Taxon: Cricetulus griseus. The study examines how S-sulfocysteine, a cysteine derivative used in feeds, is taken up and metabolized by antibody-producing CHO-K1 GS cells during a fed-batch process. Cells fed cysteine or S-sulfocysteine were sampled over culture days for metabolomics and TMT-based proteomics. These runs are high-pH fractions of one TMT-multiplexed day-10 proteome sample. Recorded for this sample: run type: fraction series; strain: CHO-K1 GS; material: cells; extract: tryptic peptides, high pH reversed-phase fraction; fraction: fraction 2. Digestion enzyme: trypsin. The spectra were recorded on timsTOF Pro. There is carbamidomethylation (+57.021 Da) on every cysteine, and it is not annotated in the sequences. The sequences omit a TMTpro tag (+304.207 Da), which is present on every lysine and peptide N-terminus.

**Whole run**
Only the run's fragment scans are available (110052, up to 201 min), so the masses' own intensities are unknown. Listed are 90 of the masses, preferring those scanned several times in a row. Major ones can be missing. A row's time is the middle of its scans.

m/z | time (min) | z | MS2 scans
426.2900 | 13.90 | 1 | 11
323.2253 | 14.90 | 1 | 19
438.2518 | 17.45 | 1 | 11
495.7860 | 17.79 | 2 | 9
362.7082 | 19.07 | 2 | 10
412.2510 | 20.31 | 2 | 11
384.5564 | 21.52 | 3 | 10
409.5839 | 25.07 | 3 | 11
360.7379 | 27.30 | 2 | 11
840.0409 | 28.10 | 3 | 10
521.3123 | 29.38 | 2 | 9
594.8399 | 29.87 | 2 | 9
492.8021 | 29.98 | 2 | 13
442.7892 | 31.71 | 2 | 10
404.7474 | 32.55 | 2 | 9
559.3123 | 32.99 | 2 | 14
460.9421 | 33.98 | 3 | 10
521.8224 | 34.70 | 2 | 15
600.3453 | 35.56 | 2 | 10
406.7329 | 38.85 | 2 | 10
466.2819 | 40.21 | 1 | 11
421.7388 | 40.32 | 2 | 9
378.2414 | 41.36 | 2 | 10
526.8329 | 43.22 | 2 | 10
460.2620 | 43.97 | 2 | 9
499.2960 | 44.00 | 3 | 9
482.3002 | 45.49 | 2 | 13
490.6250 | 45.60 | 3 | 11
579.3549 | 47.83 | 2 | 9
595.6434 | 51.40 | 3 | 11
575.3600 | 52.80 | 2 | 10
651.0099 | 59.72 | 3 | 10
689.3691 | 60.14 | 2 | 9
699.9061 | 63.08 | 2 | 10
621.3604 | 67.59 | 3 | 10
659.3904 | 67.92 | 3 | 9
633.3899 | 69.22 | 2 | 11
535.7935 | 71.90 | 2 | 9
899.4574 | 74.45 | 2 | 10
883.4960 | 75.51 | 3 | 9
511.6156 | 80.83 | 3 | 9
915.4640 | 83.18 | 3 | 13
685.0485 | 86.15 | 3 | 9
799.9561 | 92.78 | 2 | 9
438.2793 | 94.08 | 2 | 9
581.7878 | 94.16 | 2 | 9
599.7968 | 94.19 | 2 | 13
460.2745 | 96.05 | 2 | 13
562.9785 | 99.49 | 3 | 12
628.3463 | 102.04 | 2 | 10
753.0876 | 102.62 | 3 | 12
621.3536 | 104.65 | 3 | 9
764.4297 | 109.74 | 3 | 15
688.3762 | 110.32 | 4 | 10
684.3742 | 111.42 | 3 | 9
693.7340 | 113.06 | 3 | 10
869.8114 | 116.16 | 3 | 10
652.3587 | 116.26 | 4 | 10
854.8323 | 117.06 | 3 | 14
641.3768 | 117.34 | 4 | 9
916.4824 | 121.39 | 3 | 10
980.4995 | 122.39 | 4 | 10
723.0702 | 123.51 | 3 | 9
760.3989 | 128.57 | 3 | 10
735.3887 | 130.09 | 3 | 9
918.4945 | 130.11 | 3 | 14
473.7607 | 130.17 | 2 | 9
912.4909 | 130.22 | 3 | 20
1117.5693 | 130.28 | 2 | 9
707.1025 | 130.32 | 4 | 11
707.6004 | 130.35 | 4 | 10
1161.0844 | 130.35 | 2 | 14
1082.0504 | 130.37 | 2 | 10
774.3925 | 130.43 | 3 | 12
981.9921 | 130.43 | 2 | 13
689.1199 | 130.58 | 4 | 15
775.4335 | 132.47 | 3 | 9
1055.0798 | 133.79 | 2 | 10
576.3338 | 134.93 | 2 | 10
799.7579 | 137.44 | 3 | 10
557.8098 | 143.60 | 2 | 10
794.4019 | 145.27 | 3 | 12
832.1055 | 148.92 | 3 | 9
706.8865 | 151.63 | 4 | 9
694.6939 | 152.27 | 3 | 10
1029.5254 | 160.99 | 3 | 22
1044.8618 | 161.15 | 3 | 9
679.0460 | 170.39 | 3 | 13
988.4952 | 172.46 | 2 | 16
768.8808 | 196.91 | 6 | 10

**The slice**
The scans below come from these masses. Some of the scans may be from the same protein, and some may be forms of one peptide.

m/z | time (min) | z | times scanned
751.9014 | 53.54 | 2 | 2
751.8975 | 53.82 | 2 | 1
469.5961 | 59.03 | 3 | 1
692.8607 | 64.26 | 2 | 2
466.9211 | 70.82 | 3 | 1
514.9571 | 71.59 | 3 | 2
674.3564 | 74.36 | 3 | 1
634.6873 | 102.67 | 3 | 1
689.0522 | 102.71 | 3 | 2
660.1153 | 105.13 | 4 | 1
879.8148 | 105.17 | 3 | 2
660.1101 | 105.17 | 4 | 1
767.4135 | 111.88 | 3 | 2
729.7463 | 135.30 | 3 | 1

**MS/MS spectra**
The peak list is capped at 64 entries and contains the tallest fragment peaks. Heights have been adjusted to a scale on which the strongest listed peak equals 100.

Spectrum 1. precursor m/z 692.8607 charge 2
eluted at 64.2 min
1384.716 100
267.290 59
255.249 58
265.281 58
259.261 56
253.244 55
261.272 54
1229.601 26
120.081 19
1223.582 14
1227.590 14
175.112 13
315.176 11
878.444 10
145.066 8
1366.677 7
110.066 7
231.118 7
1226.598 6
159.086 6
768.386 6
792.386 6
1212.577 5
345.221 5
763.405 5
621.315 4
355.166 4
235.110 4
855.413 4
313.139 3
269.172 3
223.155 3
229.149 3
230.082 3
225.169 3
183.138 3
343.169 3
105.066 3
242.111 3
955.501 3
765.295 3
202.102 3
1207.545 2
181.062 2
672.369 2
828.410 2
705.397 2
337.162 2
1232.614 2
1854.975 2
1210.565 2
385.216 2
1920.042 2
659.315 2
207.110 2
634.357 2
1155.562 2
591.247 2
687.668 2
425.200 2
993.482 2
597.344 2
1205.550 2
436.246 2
Likeliest peptide: SDNFSQNLR
Confidence in the match: 0.70
Fragment ions: 120.08 [immonium F] | 385.22 [y(3)-17] | 621.32 [b(3)] | 768.39 [b(4)] | 855.41 [b(5)] | 878.44 [y(7)] | 993.48 [y(8)] | 1384.72 [precursor]

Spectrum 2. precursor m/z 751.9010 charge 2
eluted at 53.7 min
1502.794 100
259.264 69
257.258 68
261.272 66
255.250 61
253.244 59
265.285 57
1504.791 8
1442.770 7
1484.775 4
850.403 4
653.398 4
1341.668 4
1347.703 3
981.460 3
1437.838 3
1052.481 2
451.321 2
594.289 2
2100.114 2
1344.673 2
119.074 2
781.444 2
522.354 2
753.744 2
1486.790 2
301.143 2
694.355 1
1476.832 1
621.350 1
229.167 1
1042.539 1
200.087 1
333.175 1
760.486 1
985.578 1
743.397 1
Likeliest peptide: CEQQMAK
Confidence in the match: 0.90
Fragment ions: 451.32 [y(1)] | 522.35 [y(2)] | 594.29 [b(2)] | 653.40 [y(3)] | 694.36 [a(3)] | 743.40 [precursor-17^2] | 781.44 [y(4)] | 850.40 [b(4)] | 981.46 [b(5)] | 1052.48 [b(6)] | 1502.79 [precursor]

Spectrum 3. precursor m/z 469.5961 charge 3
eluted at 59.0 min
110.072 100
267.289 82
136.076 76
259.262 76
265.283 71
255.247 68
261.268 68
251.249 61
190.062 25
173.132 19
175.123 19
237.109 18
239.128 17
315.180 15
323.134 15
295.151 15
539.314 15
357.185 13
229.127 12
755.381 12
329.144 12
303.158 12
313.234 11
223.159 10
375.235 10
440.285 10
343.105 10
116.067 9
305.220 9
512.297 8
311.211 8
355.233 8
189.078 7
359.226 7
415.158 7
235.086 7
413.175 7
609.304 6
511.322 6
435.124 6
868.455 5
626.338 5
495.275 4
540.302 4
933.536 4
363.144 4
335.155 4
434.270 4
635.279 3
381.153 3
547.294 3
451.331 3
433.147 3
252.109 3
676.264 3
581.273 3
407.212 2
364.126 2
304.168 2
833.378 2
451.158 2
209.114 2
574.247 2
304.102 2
Likeliest peptide: YAIENHSLR
Confidence in the match: 0.99
Fragment ions: 110.07 [immonium H] | 136.08 [immonium Y] | 363.14 [internal-ENH-18] | 375.24 [y(3)] | 381.15 [internal-ENH] | 440.29 [a(1)] | 511.32 [a(2)] | 512.30 [y(4)] | 539.31 [b(2)] | 609.30 [y(5)-17] | 626.34 [y(5)] | 755.38 [y(6)] | 868.46 [y(7)]

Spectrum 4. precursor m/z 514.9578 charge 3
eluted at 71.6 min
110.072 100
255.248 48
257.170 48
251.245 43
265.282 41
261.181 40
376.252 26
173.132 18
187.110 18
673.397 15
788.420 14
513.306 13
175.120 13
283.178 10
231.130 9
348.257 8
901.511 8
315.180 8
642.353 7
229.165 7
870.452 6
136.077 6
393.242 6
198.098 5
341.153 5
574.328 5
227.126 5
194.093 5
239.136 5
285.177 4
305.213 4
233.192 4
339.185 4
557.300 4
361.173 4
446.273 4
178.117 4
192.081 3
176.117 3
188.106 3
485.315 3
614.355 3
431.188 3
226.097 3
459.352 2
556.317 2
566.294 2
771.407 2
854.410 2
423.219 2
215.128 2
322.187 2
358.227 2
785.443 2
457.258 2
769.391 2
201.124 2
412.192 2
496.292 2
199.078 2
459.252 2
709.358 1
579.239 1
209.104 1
Likeliest peptide: AHEIDVQSIAR
Confidence in the match: 0.99
Fragment ions: 110.07 [immonium H] | 175.12 [y(1)] | 215.13 [y(4)-17^2] | 305.21 [intact tag] | 348.26 [a(1)] | 376.25 [b(1)] | 446.27 [y(4)] | 485.32 [a(2)] | 513.31 [b(2)] | 556.32 [y(5)-18] | 557.30 [y(5)-17] | 574.33 [y(5)] | 614.36 [a(3)] | 642.35 [b(3)] | 673.40 [y(6)] | 771.41 [y(7)-17] | 788.42 [y(7)] | 870.45 [b(5)] | 901.51 [y(8)]

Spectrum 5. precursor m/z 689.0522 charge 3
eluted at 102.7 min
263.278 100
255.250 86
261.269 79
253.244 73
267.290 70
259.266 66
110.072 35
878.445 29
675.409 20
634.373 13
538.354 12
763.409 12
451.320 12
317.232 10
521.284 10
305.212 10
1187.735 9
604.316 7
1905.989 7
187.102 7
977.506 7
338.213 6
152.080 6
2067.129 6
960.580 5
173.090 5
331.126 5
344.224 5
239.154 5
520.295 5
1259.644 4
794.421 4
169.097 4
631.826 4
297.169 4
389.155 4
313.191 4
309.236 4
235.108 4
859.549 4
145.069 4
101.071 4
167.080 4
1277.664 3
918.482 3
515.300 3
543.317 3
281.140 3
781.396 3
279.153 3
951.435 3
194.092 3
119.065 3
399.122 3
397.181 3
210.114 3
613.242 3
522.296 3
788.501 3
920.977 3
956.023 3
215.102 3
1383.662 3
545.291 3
Likeliest peptide: TDLEDVQTALHSK
Confidence in the match: 0.99
Fragment ions: 101.07 [immonium Q] | 110.07 [immonium H] | 305.21 [intact tag] | 338.21 [y(3)^2] | 451.32 [y(1)] | 521.28 [b(2)] | 538.35 [y(2)] | 634.37 [b(3)] | 675.41 [y(3)] | 763.41 [b(4)] | 788.50 [y(4)] | 859.55 [y(5)] | 878.45 [b(5)] | 960.58 [y(6)] | 977.51 [b(6)] | 1259.64 [b(9)-18] | 1277.66 [b(9)]

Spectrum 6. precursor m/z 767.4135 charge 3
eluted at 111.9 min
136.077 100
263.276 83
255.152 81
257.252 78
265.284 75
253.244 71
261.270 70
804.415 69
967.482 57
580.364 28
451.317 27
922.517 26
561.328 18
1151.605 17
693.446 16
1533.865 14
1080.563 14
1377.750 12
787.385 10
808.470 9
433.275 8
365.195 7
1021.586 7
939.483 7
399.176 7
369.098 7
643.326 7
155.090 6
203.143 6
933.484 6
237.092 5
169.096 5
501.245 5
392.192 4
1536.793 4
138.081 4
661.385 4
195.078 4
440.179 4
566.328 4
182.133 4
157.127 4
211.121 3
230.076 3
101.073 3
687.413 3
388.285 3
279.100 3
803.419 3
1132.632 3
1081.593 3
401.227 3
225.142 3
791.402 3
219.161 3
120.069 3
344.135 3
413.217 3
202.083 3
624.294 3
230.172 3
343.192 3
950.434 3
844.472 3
Likeliest peptide: QQQDYLAQVNDLEK
Confidence in the match: 0.99
Fragment ions: 136.08 [immonium Y] | 413.22 [internal-AQVN] | 433.28 [b(1)] | 451.32 [y(1)] | 561.33 [b(2)] | 566.33 [y(7)-18^2] | 580.36 [y(2)] | 661.39 [a(3)] | 693.45 [y(3)] | 787.39 [b(4)-17] | 804.42 [b(4)] | 808.47 [y(4)] | 922.52 [y(5)] | 939.48 [a(5)] | 967.48 [b(5)] | 1021.59 [y(6)] | 1080.56 [b(6)] | 1132.63 [y(7)-17] | 1151.61 [b(7)]

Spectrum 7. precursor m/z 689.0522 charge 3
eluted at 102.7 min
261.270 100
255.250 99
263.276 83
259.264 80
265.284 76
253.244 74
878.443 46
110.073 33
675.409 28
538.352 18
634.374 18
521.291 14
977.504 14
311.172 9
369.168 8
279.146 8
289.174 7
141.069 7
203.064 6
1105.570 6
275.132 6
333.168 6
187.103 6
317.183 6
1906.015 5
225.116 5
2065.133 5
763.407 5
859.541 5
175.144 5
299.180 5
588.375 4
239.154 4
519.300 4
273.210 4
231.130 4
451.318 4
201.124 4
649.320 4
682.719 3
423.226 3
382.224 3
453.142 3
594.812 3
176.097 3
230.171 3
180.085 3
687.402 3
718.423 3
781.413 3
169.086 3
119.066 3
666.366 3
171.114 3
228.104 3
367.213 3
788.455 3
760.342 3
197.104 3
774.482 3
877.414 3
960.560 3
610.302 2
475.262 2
The same precursor as scan 5 and at about the same time. Recurring here: that scan's b(3), b(4), b(5), b(6), y(1), y(2), y(3) and y(5).
Likeliest peptide: TDLEDVQTALHSK
Confidence in the match: 0.99
Fragment ions: 110.07 [immonium H] | 451.32 [y(1)] | 521.29 [b(2)] | 538.35 [y(2)] | 634.37 [b(3)] | 675.41 [y(3)] | 763.41 [b(4)] | 859.54 [y(5)] | 878.44 [b(5)] | 977.50 [b(6)] | 1105.57 [b(7)] | 2065.13 [precursor]

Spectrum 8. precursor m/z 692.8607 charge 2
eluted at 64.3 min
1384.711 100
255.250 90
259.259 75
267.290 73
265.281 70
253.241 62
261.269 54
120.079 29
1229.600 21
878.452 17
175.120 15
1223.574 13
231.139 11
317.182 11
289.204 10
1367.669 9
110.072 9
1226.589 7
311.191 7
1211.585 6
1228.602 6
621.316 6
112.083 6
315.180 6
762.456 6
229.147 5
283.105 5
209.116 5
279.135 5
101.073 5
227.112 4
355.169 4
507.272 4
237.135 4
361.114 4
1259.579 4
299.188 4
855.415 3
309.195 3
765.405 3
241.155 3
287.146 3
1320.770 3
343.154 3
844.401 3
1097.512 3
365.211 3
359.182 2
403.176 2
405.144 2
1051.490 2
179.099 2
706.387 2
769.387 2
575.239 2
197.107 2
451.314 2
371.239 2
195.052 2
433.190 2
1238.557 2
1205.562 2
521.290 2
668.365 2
Likeliest peptide: SDNFSQNLR
Confidence in the match: 0.50
Fragment ions: 120.08 [immonium F] | 175.12 [y(1)] | 507.27 [b(2)] | 621.32 [b(3)] | 855.42 [b(5)] | 878.45 [y(7)] | 1097.51 [b(7)] | 1384.71 [precursor]

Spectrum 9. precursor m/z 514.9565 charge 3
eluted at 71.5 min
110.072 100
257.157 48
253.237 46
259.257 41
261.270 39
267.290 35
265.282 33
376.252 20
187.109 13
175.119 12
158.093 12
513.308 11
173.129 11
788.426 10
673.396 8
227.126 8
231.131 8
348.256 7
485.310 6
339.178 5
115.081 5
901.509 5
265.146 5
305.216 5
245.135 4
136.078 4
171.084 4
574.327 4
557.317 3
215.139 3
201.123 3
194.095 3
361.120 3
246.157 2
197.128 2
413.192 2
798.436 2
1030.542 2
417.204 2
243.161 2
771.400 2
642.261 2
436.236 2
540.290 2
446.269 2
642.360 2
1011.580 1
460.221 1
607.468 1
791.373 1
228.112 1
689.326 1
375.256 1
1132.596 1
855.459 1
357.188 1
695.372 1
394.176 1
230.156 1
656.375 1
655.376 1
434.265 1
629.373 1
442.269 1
The same precursor as scan 4 and at about the same time. The peaks in common include scan 4's b(2), b(3), y(1), y(4), y(5), y(6), y(7) and y(8).
Likeliest peptide: AHEIDVQSIAR
Confidence in the match: 0.99
Fragment ions: 110.07 [immonium H] | 158.09 [y(1)-17] | 173.13 [internal-SI-28] | 175.12 [y(1)] | 201.12 [internal-SI] | 246.16 [y(2)] | 257.16 [b(2)^2] | 305.22 [intact tag] | 348.26 [a(1)] | 376.25 [b(1)] | 446.27 [y(4)] | 485.31 [a(2)] | 513.31 [b(2)] | 540.29 [b(7)-18^2] | 574.33 [y(5)] | 642.36 [b(3)] | 655.38 [y(6)-18] | 656.38 [y(6)-17] | 673.40 [y(6)] | 771.40 [y(7)-17] | 788.43 [y(7)] | 901.51 [y(8)] | 1030.54 [y(9)]

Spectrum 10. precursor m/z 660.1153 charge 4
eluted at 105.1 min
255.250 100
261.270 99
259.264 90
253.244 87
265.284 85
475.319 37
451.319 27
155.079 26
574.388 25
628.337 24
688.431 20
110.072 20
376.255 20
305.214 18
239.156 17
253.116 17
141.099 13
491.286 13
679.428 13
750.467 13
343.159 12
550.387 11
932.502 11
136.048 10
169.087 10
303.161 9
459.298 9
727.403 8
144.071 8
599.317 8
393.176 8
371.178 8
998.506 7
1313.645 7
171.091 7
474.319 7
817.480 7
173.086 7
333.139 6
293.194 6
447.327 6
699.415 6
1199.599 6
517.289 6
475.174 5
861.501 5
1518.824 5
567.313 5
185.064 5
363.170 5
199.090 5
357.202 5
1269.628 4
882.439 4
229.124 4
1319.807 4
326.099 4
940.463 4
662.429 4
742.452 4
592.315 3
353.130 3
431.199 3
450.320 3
Likeliest peptide: AVVNEDTQGNVSQLQAEVK
Confidence in the match: 0.99
Fragment ions: 305.21 [intact tag] | 376.26 [b(1)] | 447.33 [a(2)] | 451.32 [y(1)] | 475.32 [b(2)] | 550.39 [y(2)] | 574.39 [b(3)] | 679.43 [y(3)] | 688.43 [b(4)] | 750.47 [y(4)] | 817.48 [b(5)] | 861.50 [y(5)-17] | 932.50 [b(6)]

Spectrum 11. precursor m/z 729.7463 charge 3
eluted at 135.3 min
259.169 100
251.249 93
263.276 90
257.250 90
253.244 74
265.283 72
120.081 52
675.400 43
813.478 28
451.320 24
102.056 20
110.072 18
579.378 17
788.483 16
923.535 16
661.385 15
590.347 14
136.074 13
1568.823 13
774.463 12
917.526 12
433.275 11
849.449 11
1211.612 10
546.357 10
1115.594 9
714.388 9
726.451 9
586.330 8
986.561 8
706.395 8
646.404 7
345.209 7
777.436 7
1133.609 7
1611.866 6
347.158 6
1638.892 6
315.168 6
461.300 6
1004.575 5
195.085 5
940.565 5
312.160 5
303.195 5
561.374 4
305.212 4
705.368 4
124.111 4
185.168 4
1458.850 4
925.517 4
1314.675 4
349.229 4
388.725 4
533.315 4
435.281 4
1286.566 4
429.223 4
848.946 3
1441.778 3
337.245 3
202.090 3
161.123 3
Likeliest peptide: QLELESELQSFQK
Confidence in the match: 0.99
Fragment ions: 102.06 [immonium E] | 120.08 [immonium F] | 305.21 [intact tag] | 433.28 [b(1)] | 451.32 [y(1)] | 546.36 [b(2)] | 579.38 [y(2)] | 675.40 [b(3)] | 726.45 [y(3)] | 788.48 [b(4)] | 813.48 [y(4)] | 917.53 [b(5)] | 923.54 [y(5)-18] | 1115.59 [b(7)-18] | 1133.61 [b(7)]

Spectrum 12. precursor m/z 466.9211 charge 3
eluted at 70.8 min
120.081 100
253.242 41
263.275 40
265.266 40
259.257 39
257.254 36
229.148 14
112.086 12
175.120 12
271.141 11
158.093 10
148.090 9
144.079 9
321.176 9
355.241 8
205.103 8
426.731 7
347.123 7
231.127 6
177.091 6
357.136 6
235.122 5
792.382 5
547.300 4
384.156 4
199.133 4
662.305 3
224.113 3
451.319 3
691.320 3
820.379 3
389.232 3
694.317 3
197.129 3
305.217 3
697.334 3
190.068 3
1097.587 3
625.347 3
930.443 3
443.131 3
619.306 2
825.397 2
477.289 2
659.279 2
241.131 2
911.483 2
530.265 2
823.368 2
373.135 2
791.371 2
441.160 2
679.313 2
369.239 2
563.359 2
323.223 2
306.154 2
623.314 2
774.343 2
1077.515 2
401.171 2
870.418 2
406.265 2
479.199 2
Likeliest peptide: FREDQIMR
Confidence in the match: 0.95
Fragment ions: 112.09 [immonium R-17] | 120.08 [immonium F] | 158.09 [y(1)-17] | 175.12 [y(1)] | 306.15 [y(2)] | 373.14 [internal-EDQ] | 426.73 [b(4)^2] | 530.27 [y(4)-17] | 547.30 [y(4)] | 774.34 [y(6)-17] | 791.37 [y(6)] | 930.44 [y(7)-17]

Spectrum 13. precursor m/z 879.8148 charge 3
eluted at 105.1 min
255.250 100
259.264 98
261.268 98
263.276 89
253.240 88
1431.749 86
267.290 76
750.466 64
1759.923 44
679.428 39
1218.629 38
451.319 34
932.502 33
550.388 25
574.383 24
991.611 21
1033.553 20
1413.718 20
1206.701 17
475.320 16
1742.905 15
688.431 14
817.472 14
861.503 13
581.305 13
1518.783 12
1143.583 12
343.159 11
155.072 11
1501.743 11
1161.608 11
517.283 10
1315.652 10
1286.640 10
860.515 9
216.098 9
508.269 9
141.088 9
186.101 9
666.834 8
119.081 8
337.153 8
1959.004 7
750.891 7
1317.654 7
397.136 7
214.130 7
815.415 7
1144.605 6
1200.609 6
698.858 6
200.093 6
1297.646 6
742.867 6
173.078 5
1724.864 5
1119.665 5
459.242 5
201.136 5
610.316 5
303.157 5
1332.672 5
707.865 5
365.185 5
The same neutral mass as scan 10, in a different charge state and at about the same time. The peaks in common include that scan's b(3), b(4), b(5), b(6), y(1), y(2), y(3) and y(4).
Likeliest peptide: AVVNEDTQGNVSQLQAEVK
Confidence in the match: 0.99
Fragment ions: 216.10 [internal-SQ] | 343.16 [internal-VNE] | 451.32 [y(1)] | 475.32 [b(2)] | 550.39 [y(2)] | 574.38 [b(3)] | 679.43 [y(3)] | 688.43 [b(4)] | 750.47 [y(4)] | 817.47 [b(5)] | 860.52 [y(5)-18] | 861.50 [y(5)-17] | 932.50 [b(6)] | 991.61 [y(6)] | 1033.55 [b(7)] | 1119.67 [y(7)] | 1143.58 [b(8)-18] | 1161.61 [b(8)] | 1200.61 [b(9)-18] | 1206.70 [y(8)] | 1218.63 [b(9)] | 1315.65 [b(10)-17] | 1332.67 [b(10)] | 1413.72 [b(11)-18] | 1431.75 [b(11)] | 1501.74 [b(12)-17] | 1518.78 [b(12)] | 1742.91 [b(14)-17] | 1759.92 [b(14)] | 1959.00 [b(16)]

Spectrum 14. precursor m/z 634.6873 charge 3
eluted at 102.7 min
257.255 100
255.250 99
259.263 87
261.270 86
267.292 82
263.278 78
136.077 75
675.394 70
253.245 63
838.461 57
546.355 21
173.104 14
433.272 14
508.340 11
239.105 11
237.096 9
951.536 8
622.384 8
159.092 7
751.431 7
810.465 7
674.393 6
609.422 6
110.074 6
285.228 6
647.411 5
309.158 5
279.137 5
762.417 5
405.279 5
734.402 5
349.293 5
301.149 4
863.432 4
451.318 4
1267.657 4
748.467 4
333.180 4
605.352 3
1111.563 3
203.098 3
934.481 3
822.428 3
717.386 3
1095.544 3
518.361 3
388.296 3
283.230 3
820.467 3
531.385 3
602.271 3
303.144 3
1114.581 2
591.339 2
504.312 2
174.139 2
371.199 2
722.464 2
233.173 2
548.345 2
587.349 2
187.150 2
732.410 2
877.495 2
Likeliest peptide: QLEYLAEENGK
Confidence in the match: 0.99
Fragment ions: 136.08 [immonium Y] | 405.28 [a(1)] | 433.27 [b(1)] | 451.32 [y(1)] | 508.34 [y(2)] | 518.36 [a(2)] | 546.36 [b(2)] | 605.35 [y(3)-17] | 622.38 [y(3)] | 675.39 [b(3)] | 734.40 [y(4)-17] | 751.43 [y(4)] | 810.47 [a(4)] | 838.46 [b(4)] | 863.43 [y(5)-17] | 934.48 [y(6)-17] | 951.54 [b(5)]

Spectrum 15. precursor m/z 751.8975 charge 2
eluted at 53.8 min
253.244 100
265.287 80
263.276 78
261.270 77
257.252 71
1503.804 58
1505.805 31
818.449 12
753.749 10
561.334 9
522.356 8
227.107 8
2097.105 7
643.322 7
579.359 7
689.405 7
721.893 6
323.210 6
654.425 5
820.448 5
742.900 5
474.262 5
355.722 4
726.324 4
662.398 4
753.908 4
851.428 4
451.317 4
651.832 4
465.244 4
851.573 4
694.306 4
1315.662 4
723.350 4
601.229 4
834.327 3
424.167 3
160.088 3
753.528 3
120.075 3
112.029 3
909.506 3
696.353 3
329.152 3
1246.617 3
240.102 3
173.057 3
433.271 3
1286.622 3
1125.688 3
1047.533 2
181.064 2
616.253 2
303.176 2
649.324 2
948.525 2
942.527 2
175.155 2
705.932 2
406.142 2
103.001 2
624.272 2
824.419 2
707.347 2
Likeliest peptide: CEQQMAK
Confidence in the match: 0.90
Fragment ions: 451.32 [y(1)] | 465.24 [b(1)] | 522.36 [y(2)] | 742.90 [precursor-18^2] | 909.51 [y(5)]

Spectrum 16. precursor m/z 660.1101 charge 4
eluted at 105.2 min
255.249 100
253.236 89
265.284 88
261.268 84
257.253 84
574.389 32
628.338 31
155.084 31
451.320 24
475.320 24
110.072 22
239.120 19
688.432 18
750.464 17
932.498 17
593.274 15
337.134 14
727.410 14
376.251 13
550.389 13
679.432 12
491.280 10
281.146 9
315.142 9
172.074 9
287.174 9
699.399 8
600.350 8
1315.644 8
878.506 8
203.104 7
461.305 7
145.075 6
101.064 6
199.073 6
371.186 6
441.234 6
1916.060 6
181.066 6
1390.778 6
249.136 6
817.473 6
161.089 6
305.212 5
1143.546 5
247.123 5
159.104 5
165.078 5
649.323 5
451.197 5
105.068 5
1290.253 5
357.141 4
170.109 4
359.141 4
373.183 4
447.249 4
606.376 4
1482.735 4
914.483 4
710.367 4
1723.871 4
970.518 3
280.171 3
The same neutral mass as scan 13, at another charge and at about the same time. Recurring here: that scan's b(3), b(4), b(5), b(6), y(1), y(2), y(3) and y(4).
Likeliest peptide: AVVNEDTQGNVSQLQAEVK
Confidence in the match: 0.99
Fragment ions: 305.21 [intact tag] | 376.25 [b(1)] | 451.32 [y(1)] | 475.32 [b(2)] | 550.39 [y(2)] | 574.39 [b(3)] | 679.43 [y(3)] | 688.43 [b(4)] | 750.46 [y(4)] | 817.47 [b(5)] | 914.48 [b(6)-18] | 932.50 [b(6)] | 1315.64 [b(10)-17]

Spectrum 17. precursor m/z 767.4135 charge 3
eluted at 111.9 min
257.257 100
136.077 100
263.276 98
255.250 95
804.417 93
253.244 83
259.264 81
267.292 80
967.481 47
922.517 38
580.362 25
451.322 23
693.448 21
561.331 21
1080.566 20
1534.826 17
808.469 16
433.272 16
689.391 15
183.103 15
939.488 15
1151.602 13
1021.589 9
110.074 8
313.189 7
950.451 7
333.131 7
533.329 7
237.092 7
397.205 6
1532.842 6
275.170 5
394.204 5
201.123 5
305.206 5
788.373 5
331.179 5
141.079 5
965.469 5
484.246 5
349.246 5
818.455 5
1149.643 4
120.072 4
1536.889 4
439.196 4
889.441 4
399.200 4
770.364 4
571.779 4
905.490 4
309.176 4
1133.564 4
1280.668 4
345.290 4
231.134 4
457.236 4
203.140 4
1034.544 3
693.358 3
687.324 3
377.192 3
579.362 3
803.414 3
The same precursor as scan 6 and at about the same time. Shared peaks include that scan's b(6), b(7), y(1), y(2), y(3), y(4), y(5) and y(6).
Likeliest peptide: QQQDYLAQVNDLEK
Confidence in the match: 0.99
Fragment ions: 136.08 [immonium Y] | 313.19 [internal-LAQ] | 433.27 [b(1)] | 451.32 [y(1)] | 561.33 [b(2)] | 580.36 [y(2)] | 689.39 [b(3)] | 693.45 [y(3)] | 804.42 [b(4)] | 808.47 [y(4)] | 905.49 [y(5)-17] | 922.52 [y(5)] | 939.49 [a(5)] | 950.45 [b(5)-17] | 967.48 [b(5)] | 1021.59 [y(6)] | 1080.57 [b(6)] | 1149.64 [y(7)] | 1151.60 [b(7)]

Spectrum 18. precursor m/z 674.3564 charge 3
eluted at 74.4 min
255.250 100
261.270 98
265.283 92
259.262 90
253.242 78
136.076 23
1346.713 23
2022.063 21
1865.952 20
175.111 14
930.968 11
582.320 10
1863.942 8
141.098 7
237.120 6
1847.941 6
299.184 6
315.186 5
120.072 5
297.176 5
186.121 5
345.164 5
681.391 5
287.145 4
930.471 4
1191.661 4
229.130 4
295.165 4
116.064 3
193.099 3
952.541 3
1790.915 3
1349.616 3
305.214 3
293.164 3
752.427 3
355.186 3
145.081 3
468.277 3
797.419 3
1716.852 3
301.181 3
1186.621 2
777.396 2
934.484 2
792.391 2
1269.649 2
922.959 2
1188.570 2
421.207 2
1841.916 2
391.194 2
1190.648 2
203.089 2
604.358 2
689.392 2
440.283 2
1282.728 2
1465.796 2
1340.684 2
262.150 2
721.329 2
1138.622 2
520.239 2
Likeliest peptide: YNVAMADKEESR
Confidence in the match: 0.90
Fragment ions: 136.08 [immonium Y] | 262.15 [y(2)] | 305.21 [intact tag] | 391.19 [y(3)] | 440.28 [a(1)] | 468.28 [b(1)] | 520.24 [y(4)] | 582.32 [b(2)] | 681.39 [b(3)] | 752.43 [b(4)] | 777.40 [y(11)^2] | 952.54 [y(5)] | 1138.62 [y(7)] | 1269.65 [y(8)] | 1340.68 [y(9)]

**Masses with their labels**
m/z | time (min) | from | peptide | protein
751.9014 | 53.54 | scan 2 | CEQQMAK | Kif15
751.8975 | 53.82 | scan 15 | CEQQMAK | Kif15
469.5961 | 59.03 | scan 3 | YAIENHSLR | Kif15
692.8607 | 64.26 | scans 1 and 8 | SDNFSQNLR (uncertain) | Kif15, if the peptide is right
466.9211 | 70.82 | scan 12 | FREDQIMR | Kif15
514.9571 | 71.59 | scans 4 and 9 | AHEIDVQSIAR | Kif15
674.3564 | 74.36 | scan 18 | YNVAMADKEESR | Kif15
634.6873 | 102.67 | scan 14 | QLEYLAEENGK | Kif15
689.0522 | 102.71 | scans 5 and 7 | TDLEDVQTALHSK | Kif15
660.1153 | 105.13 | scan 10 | AVVNEDTQGNVSQLQAEVK | Kif15
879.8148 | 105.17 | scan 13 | AVVNEDTQGNVSQLQAEVK | Kif15
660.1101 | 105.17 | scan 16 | AVVNEDTQGNVSQLQAEVK | Kif15
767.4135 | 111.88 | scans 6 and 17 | QQQDYLAQVNDLEK | Kif15
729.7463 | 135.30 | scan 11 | QLELESELQSFQK | Kif15

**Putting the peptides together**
- Scans 2, 3, 4, 5, 6, 7, 9, 10, 11, 12, 13, 14, 15, 16, 17 and 18: 10 peptides of Kinesin-like protein KIF15 (Kif15, A0A8C2QL71). These scans cover residues 367-385, 462-469, 513-521, 536-546, 613-625, 771-784, 949-955, 1019-1030, 1269-1281 and 1333-1343 of its 1389 residues. Scans 1 and 8 may belong here too.